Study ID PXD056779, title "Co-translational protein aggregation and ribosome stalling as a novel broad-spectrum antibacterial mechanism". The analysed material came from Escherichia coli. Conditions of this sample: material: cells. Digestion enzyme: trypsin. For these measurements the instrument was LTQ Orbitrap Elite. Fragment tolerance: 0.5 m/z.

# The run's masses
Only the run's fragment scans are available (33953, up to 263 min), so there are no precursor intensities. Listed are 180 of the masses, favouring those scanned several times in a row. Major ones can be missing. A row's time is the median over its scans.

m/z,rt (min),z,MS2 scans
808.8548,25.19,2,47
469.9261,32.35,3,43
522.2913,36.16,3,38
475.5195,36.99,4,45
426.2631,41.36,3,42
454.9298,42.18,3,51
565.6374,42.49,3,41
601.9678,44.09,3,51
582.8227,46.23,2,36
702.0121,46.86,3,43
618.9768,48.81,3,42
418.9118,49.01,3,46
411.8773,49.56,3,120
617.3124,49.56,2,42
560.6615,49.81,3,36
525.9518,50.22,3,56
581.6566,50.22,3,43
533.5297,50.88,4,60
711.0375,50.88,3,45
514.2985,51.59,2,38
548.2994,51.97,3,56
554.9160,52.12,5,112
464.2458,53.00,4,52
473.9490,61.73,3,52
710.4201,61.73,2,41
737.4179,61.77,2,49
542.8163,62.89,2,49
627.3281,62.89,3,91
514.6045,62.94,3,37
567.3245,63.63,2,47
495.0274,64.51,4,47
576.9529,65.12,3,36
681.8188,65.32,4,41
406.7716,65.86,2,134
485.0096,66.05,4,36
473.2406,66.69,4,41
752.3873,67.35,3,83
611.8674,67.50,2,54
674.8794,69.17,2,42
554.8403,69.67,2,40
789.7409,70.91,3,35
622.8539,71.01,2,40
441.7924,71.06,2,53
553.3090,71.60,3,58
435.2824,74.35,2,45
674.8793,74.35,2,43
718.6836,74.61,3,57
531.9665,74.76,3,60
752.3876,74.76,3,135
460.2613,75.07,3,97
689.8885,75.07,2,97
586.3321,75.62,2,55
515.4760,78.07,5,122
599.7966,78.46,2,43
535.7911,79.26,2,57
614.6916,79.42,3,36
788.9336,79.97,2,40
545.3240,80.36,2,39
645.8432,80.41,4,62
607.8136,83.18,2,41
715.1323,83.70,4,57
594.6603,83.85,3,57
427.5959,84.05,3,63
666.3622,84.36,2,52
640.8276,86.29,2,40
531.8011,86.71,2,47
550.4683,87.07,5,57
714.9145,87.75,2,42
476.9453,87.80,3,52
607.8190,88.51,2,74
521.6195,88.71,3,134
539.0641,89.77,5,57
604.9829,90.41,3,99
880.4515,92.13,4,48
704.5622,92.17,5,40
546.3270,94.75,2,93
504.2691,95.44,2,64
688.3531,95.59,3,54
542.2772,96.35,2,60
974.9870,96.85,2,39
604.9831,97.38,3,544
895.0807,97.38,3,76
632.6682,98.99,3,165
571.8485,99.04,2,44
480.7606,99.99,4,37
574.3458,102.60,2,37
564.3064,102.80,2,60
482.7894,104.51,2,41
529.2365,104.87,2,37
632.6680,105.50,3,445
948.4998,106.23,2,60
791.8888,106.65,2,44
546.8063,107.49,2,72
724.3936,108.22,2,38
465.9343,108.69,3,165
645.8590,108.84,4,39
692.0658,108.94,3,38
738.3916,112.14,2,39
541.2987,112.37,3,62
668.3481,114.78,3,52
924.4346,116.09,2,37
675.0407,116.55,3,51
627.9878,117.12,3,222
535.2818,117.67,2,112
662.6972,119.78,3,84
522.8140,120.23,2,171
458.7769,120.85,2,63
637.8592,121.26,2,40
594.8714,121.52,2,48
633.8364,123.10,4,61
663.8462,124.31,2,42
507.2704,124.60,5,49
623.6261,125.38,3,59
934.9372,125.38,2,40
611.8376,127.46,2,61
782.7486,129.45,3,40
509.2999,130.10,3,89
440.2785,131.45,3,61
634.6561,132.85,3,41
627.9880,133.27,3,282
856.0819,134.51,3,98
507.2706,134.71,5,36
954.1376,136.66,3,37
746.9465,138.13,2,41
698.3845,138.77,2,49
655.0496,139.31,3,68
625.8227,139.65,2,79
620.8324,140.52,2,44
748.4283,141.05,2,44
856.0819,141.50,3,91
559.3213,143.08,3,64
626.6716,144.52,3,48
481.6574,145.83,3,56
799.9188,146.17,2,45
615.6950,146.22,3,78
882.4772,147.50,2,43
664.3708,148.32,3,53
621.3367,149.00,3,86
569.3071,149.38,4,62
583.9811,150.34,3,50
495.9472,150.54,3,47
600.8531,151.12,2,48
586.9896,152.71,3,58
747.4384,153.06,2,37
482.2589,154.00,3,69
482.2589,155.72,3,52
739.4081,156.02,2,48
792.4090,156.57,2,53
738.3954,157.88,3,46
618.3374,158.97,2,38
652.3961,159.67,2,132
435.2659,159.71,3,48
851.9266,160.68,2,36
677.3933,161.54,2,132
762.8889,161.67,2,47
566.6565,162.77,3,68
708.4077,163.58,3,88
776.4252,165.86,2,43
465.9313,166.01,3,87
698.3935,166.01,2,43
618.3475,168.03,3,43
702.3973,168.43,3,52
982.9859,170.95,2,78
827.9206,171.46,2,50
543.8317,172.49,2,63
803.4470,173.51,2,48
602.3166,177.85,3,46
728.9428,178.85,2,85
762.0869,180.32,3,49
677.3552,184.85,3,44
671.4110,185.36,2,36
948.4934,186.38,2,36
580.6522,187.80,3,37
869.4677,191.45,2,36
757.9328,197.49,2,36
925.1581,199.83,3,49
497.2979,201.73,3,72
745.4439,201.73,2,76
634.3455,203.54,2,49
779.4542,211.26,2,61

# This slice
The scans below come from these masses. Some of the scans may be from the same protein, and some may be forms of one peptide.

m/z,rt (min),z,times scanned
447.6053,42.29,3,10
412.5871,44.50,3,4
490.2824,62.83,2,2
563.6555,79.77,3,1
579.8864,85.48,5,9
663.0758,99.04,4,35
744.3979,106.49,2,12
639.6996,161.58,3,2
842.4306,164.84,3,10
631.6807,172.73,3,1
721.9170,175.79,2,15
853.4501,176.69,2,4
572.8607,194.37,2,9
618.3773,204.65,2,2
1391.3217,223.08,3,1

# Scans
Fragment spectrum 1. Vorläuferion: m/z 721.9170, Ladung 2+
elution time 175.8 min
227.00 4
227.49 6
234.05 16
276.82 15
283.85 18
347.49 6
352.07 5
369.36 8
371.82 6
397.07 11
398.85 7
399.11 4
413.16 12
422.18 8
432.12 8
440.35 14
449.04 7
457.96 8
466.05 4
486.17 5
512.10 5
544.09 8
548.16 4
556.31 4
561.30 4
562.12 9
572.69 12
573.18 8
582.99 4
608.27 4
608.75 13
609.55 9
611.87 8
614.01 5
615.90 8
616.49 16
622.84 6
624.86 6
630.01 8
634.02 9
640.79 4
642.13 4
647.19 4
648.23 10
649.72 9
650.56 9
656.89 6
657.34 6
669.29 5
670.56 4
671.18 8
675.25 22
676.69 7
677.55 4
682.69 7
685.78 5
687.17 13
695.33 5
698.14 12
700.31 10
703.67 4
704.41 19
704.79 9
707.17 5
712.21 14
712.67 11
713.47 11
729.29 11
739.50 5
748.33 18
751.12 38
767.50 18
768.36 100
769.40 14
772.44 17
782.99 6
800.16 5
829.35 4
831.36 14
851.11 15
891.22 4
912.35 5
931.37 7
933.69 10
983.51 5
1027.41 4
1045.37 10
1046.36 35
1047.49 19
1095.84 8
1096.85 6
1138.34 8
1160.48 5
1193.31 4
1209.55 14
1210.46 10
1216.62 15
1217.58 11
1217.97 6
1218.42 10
Interpretation: LLGLDYPGGPLLSK
Confidence in the match: 99%
From: tRNA N6-adenosine threonylcarbamoyltransferase (tsaD, Q8XBK3)
Ion assignments: 234.05 is y2 +SK, 768.36 is y8, 931.37 is y9 +Y, 1046.36 is y10 +D, 1216.62 is y12 +GL, 608.75 is y12^2, 227.00 is b2 +LL, 397.07 is b4 +GL, 675.25 is b6 +DY, 772.44 is b7 +P, 829.35 is b8 +G, 983.51 is b10 +GP, 1209.55 is b12 +LL, 657.34 is b6-18, 647.19 is a6, 712.67 is p-18^2, 769.40 is y8+i, 1047.49 is y10+i, 1210.46 is b12+i, 1217.58 is y12+i

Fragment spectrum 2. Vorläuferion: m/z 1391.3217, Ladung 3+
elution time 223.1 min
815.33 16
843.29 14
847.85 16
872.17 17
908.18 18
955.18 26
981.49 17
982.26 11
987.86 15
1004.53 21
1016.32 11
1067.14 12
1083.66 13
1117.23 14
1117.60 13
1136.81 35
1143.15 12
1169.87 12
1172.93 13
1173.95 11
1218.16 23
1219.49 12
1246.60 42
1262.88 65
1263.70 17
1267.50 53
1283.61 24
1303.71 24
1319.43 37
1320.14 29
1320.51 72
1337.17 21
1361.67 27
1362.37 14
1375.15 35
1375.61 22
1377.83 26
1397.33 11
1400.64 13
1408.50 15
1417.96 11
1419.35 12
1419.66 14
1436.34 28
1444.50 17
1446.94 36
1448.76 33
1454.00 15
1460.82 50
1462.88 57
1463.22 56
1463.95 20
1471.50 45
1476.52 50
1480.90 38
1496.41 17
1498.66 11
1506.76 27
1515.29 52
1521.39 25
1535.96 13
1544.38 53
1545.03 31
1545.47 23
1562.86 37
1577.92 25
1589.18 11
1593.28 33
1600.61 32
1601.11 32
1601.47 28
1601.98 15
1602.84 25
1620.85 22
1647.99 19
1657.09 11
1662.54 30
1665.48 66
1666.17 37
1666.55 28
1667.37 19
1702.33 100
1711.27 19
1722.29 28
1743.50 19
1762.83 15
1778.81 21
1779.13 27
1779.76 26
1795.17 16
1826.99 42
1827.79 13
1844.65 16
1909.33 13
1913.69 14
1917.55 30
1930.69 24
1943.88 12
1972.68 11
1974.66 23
Interpretation: LNEQMNLELYSSLLYQQMSAWC(+57.02)SYHTFEGAAAFLR
Confidence in the match: 99%
From: Bacterial non-heme ferritin (ftnA, P0A9A0)
Ion assignments: 981.49 is y9, 1219.49 is y11 +HT, 1117.23 is y19^2, 1262.88 is y21^2 +YQ, 1319.43 is y22^2 +L, 1375.61 is y23^2 +L, 1419.66 is y24^2 +S, 1462.88 is y25^2 +S, 1544.38 is y26^2 +Y, 1600.61 is y27^2 +L, 1665.48 is y28^2 +E, 1722.29 is y29^2 +L, 1779.13 is y30^2 +N, 1844.65 is y31^2 +M, 843.29 is b7, 1762.83 is b29^2, 815.33 is y14^2 or a7

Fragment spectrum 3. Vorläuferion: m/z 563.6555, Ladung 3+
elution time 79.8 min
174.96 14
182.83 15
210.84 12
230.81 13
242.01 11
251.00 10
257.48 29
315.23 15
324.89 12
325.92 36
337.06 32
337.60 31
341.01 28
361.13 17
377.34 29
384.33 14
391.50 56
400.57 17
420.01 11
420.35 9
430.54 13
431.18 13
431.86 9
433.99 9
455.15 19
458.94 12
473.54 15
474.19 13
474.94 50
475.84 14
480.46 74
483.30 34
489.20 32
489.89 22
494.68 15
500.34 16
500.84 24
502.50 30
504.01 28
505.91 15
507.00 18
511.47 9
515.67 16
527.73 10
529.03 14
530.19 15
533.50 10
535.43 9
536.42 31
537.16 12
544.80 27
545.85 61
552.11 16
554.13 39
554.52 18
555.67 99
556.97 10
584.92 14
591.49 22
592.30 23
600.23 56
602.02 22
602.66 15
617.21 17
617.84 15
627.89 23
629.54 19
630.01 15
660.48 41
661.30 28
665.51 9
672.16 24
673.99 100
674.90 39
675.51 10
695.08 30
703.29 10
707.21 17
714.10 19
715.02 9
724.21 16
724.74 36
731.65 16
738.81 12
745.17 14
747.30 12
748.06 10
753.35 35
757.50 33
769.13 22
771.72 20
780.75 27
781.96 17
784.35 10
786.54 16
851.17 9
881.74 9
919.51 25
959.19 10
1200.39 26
Interpretation: KLTPGC(+57.02)LFVALKGER
Confidence in the match: 99%
From: UDP-N-acetylmuramoyl-tripeptide--D-alanyl-D-alanine ligase (murF, P11880)
Ion assignments: 174.96 is y1 +R, 361.13 is y3 +GE, 489.20 is y4 +K, 919.51 is y8, 673.99 is y12^2, 724.74 is y13^2 +T, 483.30 is y13^3, 315.23 is a3

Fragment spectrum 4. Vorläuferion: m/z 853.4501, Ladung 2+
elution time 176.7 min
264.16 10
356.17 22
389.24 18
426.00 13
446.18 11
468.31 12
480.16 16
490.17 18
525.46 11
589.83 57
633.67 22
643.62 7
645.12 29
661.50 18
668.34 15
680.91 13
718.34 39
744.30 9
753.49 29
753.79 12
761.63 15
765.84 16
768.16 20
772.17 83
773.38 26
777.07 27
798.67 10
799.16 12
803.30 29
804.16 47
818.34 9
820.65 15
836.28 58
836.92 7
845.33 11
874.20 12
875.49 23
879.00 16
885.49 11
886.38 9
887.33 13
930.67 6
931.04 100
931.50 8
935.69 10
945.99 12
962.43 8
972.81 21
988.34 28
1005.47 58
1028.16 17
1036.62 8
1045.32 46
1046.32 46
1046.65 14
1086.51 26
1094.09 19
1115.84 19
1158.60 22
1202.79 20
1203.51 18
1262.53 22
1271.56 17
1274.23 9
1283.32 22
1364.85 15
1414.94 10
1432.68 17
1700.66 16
Interpretation: GYTLILGNAWNNLEK
Confidence in the match: 99%
From: HTH-type transcriptional repressor PurR (purR, P0ACP8)
Ion assignments: 389.24 is y3 +LEK, 803.30 is y6 +WNN, 874.20 is y7 +A, 988.34 is y8 +N, 1045.32 is y9 +G, 1158.60 is y10 +L, 1271.56 is y11 +I, 661.50 is b6, 718.34 is b7 +G, 1203.51 is b11, 885.49 is b9-18

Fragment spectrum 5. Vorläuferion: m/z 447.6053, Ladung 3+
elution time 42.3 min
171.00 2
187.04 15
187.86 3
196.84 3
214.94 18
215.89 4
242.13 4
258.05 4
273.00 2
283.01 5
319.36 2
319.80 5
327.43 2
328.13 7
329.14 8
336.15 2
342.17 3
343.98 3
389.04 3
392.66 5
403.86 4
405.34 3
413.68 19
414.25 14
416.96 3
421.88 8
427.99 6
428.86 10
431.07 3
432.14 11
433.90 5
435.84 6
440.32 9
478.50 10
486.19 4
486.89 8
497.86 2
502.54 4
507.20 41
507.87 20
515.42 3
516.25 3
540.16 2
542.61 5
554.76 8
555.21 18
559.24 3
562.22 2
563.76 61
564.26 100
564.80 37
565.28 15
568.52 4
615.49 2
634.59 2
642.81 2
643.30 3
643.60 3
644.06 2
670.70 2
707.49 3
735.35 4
Interpretation: TLLGTALRPAATR
Confidence in the match: 99%
From: Formate-dependent phosphoribosylglycinamide formyltransferase (purT, Q8XCJ9)
Ion assignments: 515.42 is y5, 507.20 is y10^2, 564.26 is y11^2 +L, 214.94 is b2 +TL, 328.13 is b3 +L, 486.19 is b5 +GT, 413.68 is b8^2 +ALR, 329.14 is y3-18, 554.76 is y11-18^2, 187.04 is a2

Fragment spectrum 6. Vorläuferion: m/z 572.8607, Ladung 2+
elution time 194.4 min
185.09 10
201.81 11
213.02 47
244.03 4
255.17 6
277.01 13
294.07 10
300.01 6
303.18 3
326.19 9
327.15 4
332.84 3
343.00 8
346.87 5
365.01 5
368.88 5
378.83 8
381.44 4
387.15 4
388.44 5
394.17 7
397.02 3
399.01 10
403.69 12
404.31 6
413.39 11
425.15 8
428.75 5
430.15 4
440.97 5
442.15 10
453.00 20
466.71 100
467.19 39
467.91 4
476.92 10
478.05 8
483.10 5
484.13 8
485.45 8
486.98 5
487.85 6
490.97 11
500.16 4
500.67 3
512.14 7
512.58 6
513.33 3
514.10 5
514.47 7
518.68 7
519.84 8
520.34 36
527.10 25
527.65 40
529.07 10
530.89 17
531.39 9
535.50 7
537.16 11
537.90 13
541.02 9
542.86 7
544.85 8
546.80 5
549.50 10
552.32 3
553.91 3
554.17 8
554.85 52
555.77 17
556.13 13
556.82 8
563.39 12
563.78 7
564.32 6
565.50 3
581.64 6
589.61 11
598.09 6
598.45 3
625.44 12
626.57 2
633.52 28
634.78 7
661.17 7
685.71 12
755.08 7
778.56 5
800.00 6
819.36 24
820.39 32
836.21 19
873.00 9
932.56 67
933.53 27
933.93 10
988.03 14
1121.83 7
Interpretation: LVIWLPLYK
Confidence in the match: 95%
From: Sensor protein CpxA (cpxA, P0AE84)
Ion assignments: 520.34 is y4, 633.52 is y5 +L, 819.36 is y6 +W, 932.56 is y7 +I, 466.71 is y7^2, 213.02 is b2 +LV, 326.19 is b3 +I, 625.44 is b5 +WL, 185.09 is a2, 626.57 is b5+i, 933.53 is y7+i

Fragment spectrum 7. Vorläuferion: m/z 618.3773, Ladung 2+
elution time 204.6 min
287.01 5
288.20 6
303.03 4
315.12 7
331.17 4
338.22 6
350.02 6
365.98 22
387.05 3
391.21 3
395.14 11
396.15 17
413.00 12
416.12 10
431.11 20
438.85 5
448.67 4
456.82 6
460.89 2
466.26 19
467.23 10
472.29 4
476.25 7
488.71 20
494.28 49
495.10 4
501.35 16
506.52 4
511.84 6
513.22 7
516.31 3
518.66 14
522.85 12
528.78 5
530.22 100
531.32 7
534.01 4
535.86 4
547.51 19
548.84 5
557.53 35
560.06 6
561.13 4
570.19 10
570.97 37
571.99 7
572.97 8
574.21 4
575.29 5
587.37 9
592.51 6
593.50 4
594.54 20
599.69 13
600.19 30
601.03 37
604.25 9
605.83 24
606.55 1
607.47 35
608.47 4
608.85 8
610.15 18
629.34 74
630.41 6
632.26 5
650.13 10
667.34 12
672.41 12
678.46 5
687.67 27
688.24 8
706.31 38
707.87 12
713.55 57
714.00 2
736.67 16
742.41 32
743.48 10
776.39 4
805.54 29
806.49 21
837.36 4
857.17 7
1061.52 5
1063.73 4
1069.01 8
Interpretation: (-17.03)-QLLGVLVVQQR
Confidence in the match: 99%
From: Phosphoenolpyruvate-dependent phosphotransferase system (ptsP, P37177)
Ion assignments: 303.03 is y2 +QR, 431.11 is y3 +Q, 530.22 is y4 +V, 629.34 is y5 +V, 742.41 is y6 +L, 338.22 is b3 +(-17.03)-QLL, 395.14 is b4 +G, 494.28 is b5 +V, 607.47 is b6 +L, 706.31 is b7 +V, 805.54 is b8 +V, 1061.52 is b10 +QQ, 513.22 is y4-17, 476.25 is b5-18, 495.10 is b5+i, 531.32 is y4+i, 608.47 is b6+i, 630.41 is y5+i, 743.48 is y6+i

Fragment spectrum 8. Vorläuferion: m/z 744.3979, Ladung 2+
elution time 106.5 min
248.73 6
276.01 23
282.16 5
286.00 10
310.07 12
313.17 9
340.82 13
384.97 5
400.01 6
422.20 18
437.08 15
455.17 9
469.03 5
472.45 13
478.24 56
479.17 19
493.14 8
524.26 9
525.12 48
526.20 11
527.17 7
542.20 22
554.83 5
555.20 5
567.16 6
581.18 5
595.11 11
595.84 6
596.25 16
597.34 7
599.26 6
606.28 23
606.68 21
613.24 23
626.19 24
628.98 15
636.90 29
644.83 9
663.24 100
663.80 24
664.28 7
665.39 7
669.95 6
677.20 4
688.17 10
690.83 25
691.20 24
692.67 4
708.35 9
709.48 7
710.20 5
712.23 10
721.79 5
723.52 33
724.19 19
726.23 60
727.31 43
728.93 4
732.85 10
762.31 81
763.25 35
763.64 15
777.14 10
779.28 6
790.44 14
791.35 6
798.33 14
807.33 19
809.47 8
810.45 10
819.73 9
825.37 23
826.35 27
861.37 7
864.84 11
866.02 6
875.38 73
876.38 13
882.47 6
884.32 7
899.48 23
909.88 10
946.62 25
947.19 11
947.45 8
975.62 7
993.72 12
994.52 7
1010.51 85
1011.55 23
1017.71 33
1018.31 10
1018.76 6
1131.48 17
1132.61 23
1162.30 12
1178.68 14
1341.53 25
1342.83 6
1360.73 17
Interpretation: N(+0.98)GALNAAIVGQPAYK
Confidence in the match: 95%
From: Bifunctional aldehyde-alcohol dehydrogenase AdhE (adhE, P0A9Q8)
Ion assignments: 310.07 is y2 +YK, 478.24 is y4 +PA, 606.28 is y5 +Q, 663.24 is y6 +G, 762.31 is y7 +V, 875.38 is y8 +I, 946.62 is y9 +A, 1017.71 is y10 +A, 1131.48 is y11 +N, 542.20 is b6, 613.24 is b7 +A, 726.23 is b8 +I, 825.37 is b9 +V, 882.47 is b10 +G, 1010.51 is b11 +Q, 1178.68 is b13 +PA, 1341.53 is b14 +Y, 524.26 is b6-18, 525.12 is b6-17, 595.11 is b7-18, 596.25 is b7-17, 708.35 is b8-18, 807.33 is b9-18, 479.17 is y4+i, 526.20 is b6-17+i, 597.34 is b7-17+i, 763.25 is y7+i, 876.38 is y8+i, 1011.55 is b11+i

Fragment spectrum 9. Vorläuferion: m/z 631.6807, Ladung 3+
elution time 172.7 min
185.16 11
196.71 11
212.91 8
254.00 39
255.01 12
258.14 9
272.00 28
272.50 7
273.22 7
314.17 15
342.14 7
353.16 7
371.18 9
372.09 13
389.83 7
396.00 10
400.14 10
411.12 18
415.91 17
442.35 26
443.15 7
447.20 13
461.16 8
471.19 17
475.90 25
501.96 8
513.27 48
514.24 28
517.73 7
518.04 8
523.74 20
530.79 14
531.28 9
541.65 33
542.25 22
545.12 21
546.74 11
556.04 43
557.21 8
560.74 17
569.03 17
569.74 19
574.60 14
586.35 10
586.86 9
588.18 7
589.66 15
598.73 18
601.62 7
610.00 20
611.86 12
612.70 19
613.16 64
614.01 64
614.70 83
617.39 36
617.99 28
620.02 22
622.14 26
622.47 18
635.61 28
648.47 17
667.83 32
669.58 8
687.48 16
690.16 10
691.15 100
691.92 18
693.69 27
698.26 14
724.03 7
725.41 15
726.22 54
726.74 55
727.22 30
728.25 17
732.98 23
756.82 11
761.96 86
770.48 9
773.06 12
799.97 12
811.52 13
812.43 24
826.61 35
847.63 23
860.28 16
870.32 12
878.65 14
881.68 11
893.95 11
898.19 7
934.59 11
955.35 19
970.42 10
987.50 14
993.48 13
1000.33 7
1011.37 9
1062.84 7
Interpretation: AQGIQDEQVLNALAAVPR
Confidence in the match: 90%
From: Protein-L-isoaspartate O-methyltransferase (pcm, P0A7A6)
Ion assignments: 272.00 is y2 +PR, 371.18 is y3 +V, 442.35 is y4 +A, 513.27 is y5 +A, 698.26 is y13^2, 847.63 is y16^2 +GIQ, 613.16 is b6, 870.32 is b8 +EQ, 541.65 is b10^2 +VL, 598.73 is b11^2 +N, 691.15 is b13^2 +AL, 726.74 is b14^2 +A, 761.96 is b15^2 +A, 254.00 is y2-18, 342.14 is a4, 811.52 is y8 or b16^2, 443.15 is y4+i

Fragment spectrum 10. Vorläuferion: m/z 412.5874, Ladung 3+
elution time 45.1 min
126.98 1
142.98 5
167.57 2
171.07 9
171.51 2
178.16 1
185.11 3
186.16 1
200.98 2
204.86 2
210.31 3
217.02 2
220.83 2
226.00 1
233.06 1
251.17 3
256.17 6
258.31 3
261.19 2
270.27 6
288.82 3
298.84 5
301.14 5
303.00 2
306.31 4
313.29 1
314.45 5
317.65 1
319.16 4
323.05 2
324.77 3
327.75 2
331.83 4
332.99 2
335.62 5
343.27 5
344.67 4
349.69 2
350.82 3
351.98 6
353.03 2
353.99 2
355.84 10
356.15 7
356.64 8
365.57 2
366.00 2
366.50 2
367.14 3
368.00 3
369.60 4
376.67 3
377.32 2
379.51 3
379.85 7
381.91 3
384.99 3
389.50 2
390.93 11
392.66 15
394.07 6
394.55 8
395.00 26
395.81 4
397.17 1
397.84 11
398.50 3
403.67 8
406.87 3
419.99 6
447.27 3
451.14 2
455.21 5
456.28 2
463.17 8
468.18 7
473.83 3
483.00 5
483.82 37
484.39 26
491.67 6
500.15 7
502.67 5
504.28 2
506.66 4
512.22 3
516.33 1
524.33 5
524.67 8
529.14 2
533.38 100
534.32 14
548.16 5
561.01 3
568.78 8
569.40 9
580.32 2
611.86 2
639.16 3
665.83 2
Interpretation: (-17.03)-QLLGVLVVQQR
Confidence in the match: 70%
Other contenders: another sequence or form, 30%
From: Phosphoenolpyruvate-dependent phosphotransferase system (ptsP, P37177), if the peptide is right
Ion assignments: 403.67 is b8^2

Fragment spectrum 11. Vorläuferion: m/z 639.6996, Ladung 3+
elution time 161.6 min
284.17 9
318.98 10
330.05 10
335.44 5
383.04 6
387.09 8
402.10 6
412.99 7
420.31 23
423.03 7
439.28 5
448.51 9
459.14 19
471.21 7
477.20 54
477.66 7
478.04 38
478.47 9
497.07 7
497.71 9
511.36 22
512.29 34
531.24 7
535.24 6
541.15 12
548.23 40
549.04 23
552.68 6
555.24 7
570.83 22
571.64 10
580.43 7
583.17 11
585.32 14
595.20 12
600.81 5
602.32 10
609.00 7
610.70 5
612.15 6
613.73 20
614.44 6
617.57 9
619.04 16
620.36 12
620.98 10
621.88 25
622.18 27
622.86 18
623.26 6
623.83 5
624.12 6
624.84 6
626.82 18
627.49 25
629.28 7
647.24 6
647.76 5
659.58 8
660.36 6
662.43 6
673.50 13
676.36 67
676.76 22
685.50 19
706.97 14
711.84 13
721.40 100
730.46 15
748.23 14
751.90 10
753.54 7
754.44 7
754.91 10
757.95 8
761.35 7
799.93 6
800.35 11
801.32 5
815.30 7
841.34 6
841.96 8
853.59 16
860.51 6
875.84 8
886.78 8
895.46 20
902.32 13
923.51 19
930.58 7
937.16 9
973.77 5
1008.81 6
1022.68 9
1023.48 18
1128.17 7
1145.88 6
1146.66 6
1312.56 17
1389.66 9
Interpretation: LGVLKPAPFVFTVAGTN(+0.98)GK
Confidence in the match: 90%
From: Dihydrofolate synthase/folylpolyglutamate synthase (folC, P08192)
Ion assignments: 420.31 is y4, 477.20 is y5 +G, 548.23 is y6 +A, 647.24 is y7 +V, 748.23 is y8 +T, 895.46 is y9 +F, 448.51 is y9^2, 497.71 is y10^2 +V, 583.17 is y17^3, 602.32 is y18^3 +G, 511.36 is b5, 923.51 is b9, 1022.68 is b10 +V, 585.32 is b11^2 +F, 685.50 is b13^2 +TV, 721.40 is b14^2 +A, 799.93 is b16^2 +GT, 402.10 is y4-18, 531.24 is y6-17, 629.28 is y7-18, 730.46 is y8-18, 1389.66 is y14-17, 662.43 is b7-17, 626.82 is b12-18^2, 676.36 is b13-18^2, 580.43 is a6, 512.29 is b10^2 or y15^3

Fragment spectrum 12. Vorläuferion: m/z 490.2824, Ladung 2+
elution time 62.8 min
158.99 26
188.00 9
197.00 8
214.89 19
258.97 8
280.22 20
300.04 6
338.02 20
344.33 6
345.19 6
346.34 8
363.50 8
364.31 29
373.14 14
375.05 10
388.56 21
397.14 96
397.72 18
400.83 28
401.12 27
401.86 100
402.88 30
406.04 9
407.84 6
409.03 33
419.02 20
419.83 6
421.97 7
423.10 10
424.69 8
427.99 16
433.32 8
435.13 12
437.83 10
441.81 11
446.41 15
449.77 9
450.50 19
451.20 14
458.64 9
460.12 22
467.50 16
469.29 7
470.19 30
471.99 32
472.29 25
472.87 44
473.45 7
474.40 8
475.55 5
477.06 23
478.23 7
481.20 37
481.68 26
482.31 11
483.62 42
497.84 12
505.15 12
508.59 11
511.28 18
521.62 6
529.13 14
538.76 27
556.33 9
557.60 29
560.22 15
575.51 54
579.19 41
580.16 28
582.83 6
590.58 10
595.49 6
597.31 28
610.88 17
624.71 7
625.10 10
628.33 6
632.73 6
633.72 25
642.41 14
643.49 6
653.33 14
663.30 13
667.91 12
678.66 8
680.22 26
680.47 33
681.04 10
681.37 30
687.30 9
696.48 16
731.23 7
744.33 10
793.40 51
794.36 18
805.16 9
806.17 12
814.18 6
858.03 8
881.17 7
Interpretation: SVLTQLYR
Confidence in the match: 99%
From: HTH-type transcriptional regulatory protein TyrR (tyrR, P07604)
Ion assignments: 338.02 is y2 +YR, 451.20 is y3 +L, 579.19 is y4 +Q, 680.22 is y5 +T, 793.40 is y6 +L, 397.14 is y6^2, 300.04 is b3 +SVL, 401.12 is b4 +T, 529.13 is b5 +Q, 158.99 is a2, 481.20 is p-18^2, 794.36 is y6+i

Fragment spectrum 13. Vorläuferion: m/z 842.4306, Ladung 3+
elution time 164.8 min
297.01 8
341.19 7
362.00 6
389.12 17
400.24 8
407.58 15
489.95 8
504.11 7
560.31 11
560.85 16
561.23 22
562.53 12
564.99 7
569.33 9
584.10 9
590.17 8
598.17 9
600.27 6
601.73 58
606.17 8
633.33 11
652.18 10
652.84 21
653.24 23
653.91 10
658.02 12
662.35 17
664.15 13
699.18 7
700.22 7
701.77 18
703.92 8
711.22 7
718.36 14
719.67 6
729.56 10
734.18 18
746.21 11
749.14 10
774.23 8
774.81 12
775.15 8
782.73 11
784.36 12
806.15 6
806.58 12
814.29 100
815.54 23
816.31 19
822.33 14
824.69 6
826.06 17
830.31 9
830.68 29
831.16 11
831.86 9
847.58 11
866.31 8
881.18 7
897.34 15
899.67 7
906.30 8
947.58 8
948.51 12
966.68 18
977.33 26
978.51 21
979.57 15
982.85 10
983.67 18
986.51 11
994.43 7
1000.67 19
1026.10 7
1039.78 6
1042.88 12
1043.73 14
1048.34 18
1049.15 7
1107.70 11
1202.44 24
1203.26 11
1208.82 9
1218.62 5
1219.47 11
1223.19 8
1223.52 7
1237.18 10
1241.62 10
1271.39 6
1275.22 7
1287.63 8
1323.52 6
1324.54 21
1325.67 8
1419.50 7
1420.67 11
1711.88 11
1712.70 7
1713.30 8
Interpretation: FKM(+15.99)PIITFIDTPGAYPGVGAEER
Confidence in the match: 99%
From: Acetyl-coenzyme A carboxylase carboxyl transferase subunit alpha (accA, P0ABD6)
Ion assignments: 504.11 is y4, 561.23 is y5 +G, 814.29 is y8 +PGV, 407.58 is y8^2, 977.33 is y9 +Y, 1048.34 is y10 +A, 1202.44 is y12 +PG, 601.73 is y12^2, 652.18 is y13^2 +T, 633.33 is b5, 746.21 is b6 +I, 994.43 is b8 +TF, 1323.52 is b11 +IDT, 662.35 is b11^2, 1420.67 is b12 +P, 711.22 is b12^2, 774.81 is b14^2 +GA, 1711.88 is b15 +Y, 982.85 is b18^2 +PGV, 699.18 is y7-18, 830.31 is b7-17, 653.24 is b11-18^2, 718.36 is a6, 1049.15 is y10+i, 1203.26 is y12+i, 1712.70 is b15+i

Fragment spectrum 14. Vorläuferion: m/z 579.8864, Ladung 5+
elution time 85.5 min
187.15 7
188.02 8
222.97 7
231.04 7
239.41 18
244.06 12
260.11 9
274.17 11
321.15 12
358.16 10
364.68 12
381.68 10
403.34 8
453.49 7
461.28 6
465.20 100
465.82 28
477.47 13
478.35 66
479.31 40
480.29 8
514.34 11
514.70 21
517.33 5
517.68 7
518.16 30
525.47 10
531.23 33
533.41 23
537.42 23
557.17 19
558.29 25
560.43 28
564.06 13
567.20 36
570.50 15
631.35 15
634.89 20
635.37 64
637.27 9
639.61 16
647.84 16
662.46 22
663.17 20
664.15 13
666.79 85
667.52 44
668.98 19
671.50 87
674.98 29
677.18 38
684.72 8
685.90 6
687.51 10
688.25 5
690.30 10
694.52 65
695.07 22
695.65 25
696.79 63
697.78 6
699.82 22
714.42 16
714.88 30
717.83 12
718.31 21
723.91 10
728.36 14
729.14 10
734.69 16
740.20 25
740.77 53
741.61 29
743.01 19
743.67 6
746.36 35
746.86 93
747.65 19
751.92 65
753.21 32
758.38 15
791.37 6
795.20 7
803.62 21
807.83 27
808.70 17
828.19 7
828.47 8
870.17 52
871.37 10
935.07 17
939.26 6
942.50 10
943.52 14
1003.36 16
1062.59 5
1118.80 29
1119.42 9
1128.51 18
Interpretation: LTQEQLDNFRQEVHGN(+0.98)GLSSYPHPK
Confidence in the match: 80%
Other contenders: LTQEQLDN(+0.98)FRQEVHGNGLSSYPHPK, 5%; another sequence or form, 15%
From: Pyruvate dehydrogenase E1 component (aceE, P0AFG9)
Ion assignments under the best match: 244.06 is y2 +PK, 478.35 is y4 +PH, 728.36 is y6 +SY, 647.84 is y12^2, 690.30 is y18^3, 828.47 is b7, 942.50 is b8 +N, 687.51 is b11^2 +FRQ, 751.92 is b12^2 +E, 870.17 is b14^2 +VH, 694.52 is b18^3, 461.28 is y4-17, 187.15 is a2, 465.20 is y13^3 or y8^2

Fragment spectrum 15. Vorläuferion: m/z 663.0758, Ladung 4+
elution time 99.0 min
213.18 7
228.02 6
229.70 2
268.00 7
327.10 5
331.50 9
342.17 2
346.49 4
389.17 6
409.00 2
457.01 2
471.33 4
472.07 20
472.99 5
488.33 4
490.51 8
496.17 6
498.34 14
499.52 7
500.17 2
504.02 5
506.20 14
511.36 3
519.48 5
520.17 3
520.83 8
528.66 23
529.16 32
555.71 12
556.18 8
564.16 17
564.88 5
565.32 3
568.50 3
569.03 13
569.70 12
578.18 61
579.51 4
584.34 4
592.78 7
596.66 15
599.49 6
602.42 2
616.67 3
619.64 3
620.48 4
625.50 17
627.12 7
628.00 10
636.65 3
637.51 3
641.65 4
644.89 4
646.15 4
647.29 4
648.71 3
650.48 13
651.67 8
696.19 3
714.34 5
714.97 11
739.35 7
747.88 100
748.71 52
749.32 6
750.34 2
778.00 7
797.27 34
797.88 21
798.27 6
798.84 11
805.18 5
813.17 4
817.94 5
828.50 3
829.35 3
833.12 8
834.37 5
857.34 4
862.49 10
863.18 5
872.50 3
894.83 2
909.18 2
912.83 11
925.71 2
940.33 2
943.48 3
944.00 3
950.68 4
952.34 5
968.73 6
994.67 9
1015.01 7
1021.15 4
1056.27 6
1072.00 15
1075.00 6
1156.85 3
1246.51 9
Interpretation: ARNEQDGGDLVYFQGHISPGVYAR
Confidence in the match: 99%
From: Pyruvate dehydrogenase E1 component (aceE, P0AFG9)
Ion assignments: 749.32 is y7, 862.49 is y8 +I, 747.88 is y13^2, 342.17 is b3 +ARN, 471.33 is b4 +E, 714.34 is b6 +QD, 828.50 is b8 +GG, 943.48 is b9 +D, 472.07 is b9^2, 578.18 is b11^2 +LV, 596.66 is b16^3, 994.67 is b18^2 +IS, 1072.00 is b20^2 +PG, 714.97 is b20^3, 528.66 is b10^2 or y10^2, 797.27 is b14^2 or y14^2, 750.34 is y7+i

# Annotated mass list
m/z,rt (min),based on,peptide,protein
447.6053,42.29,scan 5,TLLGTALRPAATR,purT
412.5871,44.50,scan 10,(-17.03)-QLLGVLVVQQR (uncertain),"ptsP, if the peptide is right"
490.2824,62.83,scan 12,SVLTQLYR,tyrR
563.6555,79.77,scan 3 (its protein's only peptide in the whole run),KLTPGC(+57.02)LFVALKGER,murF (rests on one peptide)
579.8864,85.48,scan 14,LTQEQLDNFRQEVHGN(+0.98)GLSSYPHPK (site uncertain),aceE
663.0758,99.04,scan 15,ARNEQDGGDLVYFQGHISPGVYAR,aceE
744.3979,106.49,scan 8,N(+0.98)GALNAAIVGQPAYK,adhE
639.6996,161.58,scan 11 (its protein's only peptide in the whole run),LGVLKPAPFVFTVAGTN(+0.98)GK,folC (rests on one peptide)
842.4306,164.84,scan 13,FKM(+15.99)PIITFIDTPGAYPGVGAEER,accA
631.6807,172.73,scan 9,AQGIQDEQVLNALAAVPR,pcm
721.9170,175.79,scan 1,LLGLDYPGGPLLSK,tsaD
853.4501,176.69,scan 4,GYTLILGNAWNNLEK,purR
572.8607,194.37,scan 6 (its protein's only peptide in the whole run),LVIWLPLYK,cpxA (rests on one peptide)
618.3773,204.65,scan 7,(-17.03)-QLLGVLVVQQR,ptsP
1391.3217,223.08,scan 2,LNEQMNLELYSSLLYQQMSAWC(+57.02)SYHTFEGAAAFLR,ftnA

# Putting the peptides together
- Scans 14 and 15: 2 peptides of Pyruvate dehydrogenase E1 component (aceE, P0AFG9). These scans cover residues 128-151 and 158-182 of its 887 residues.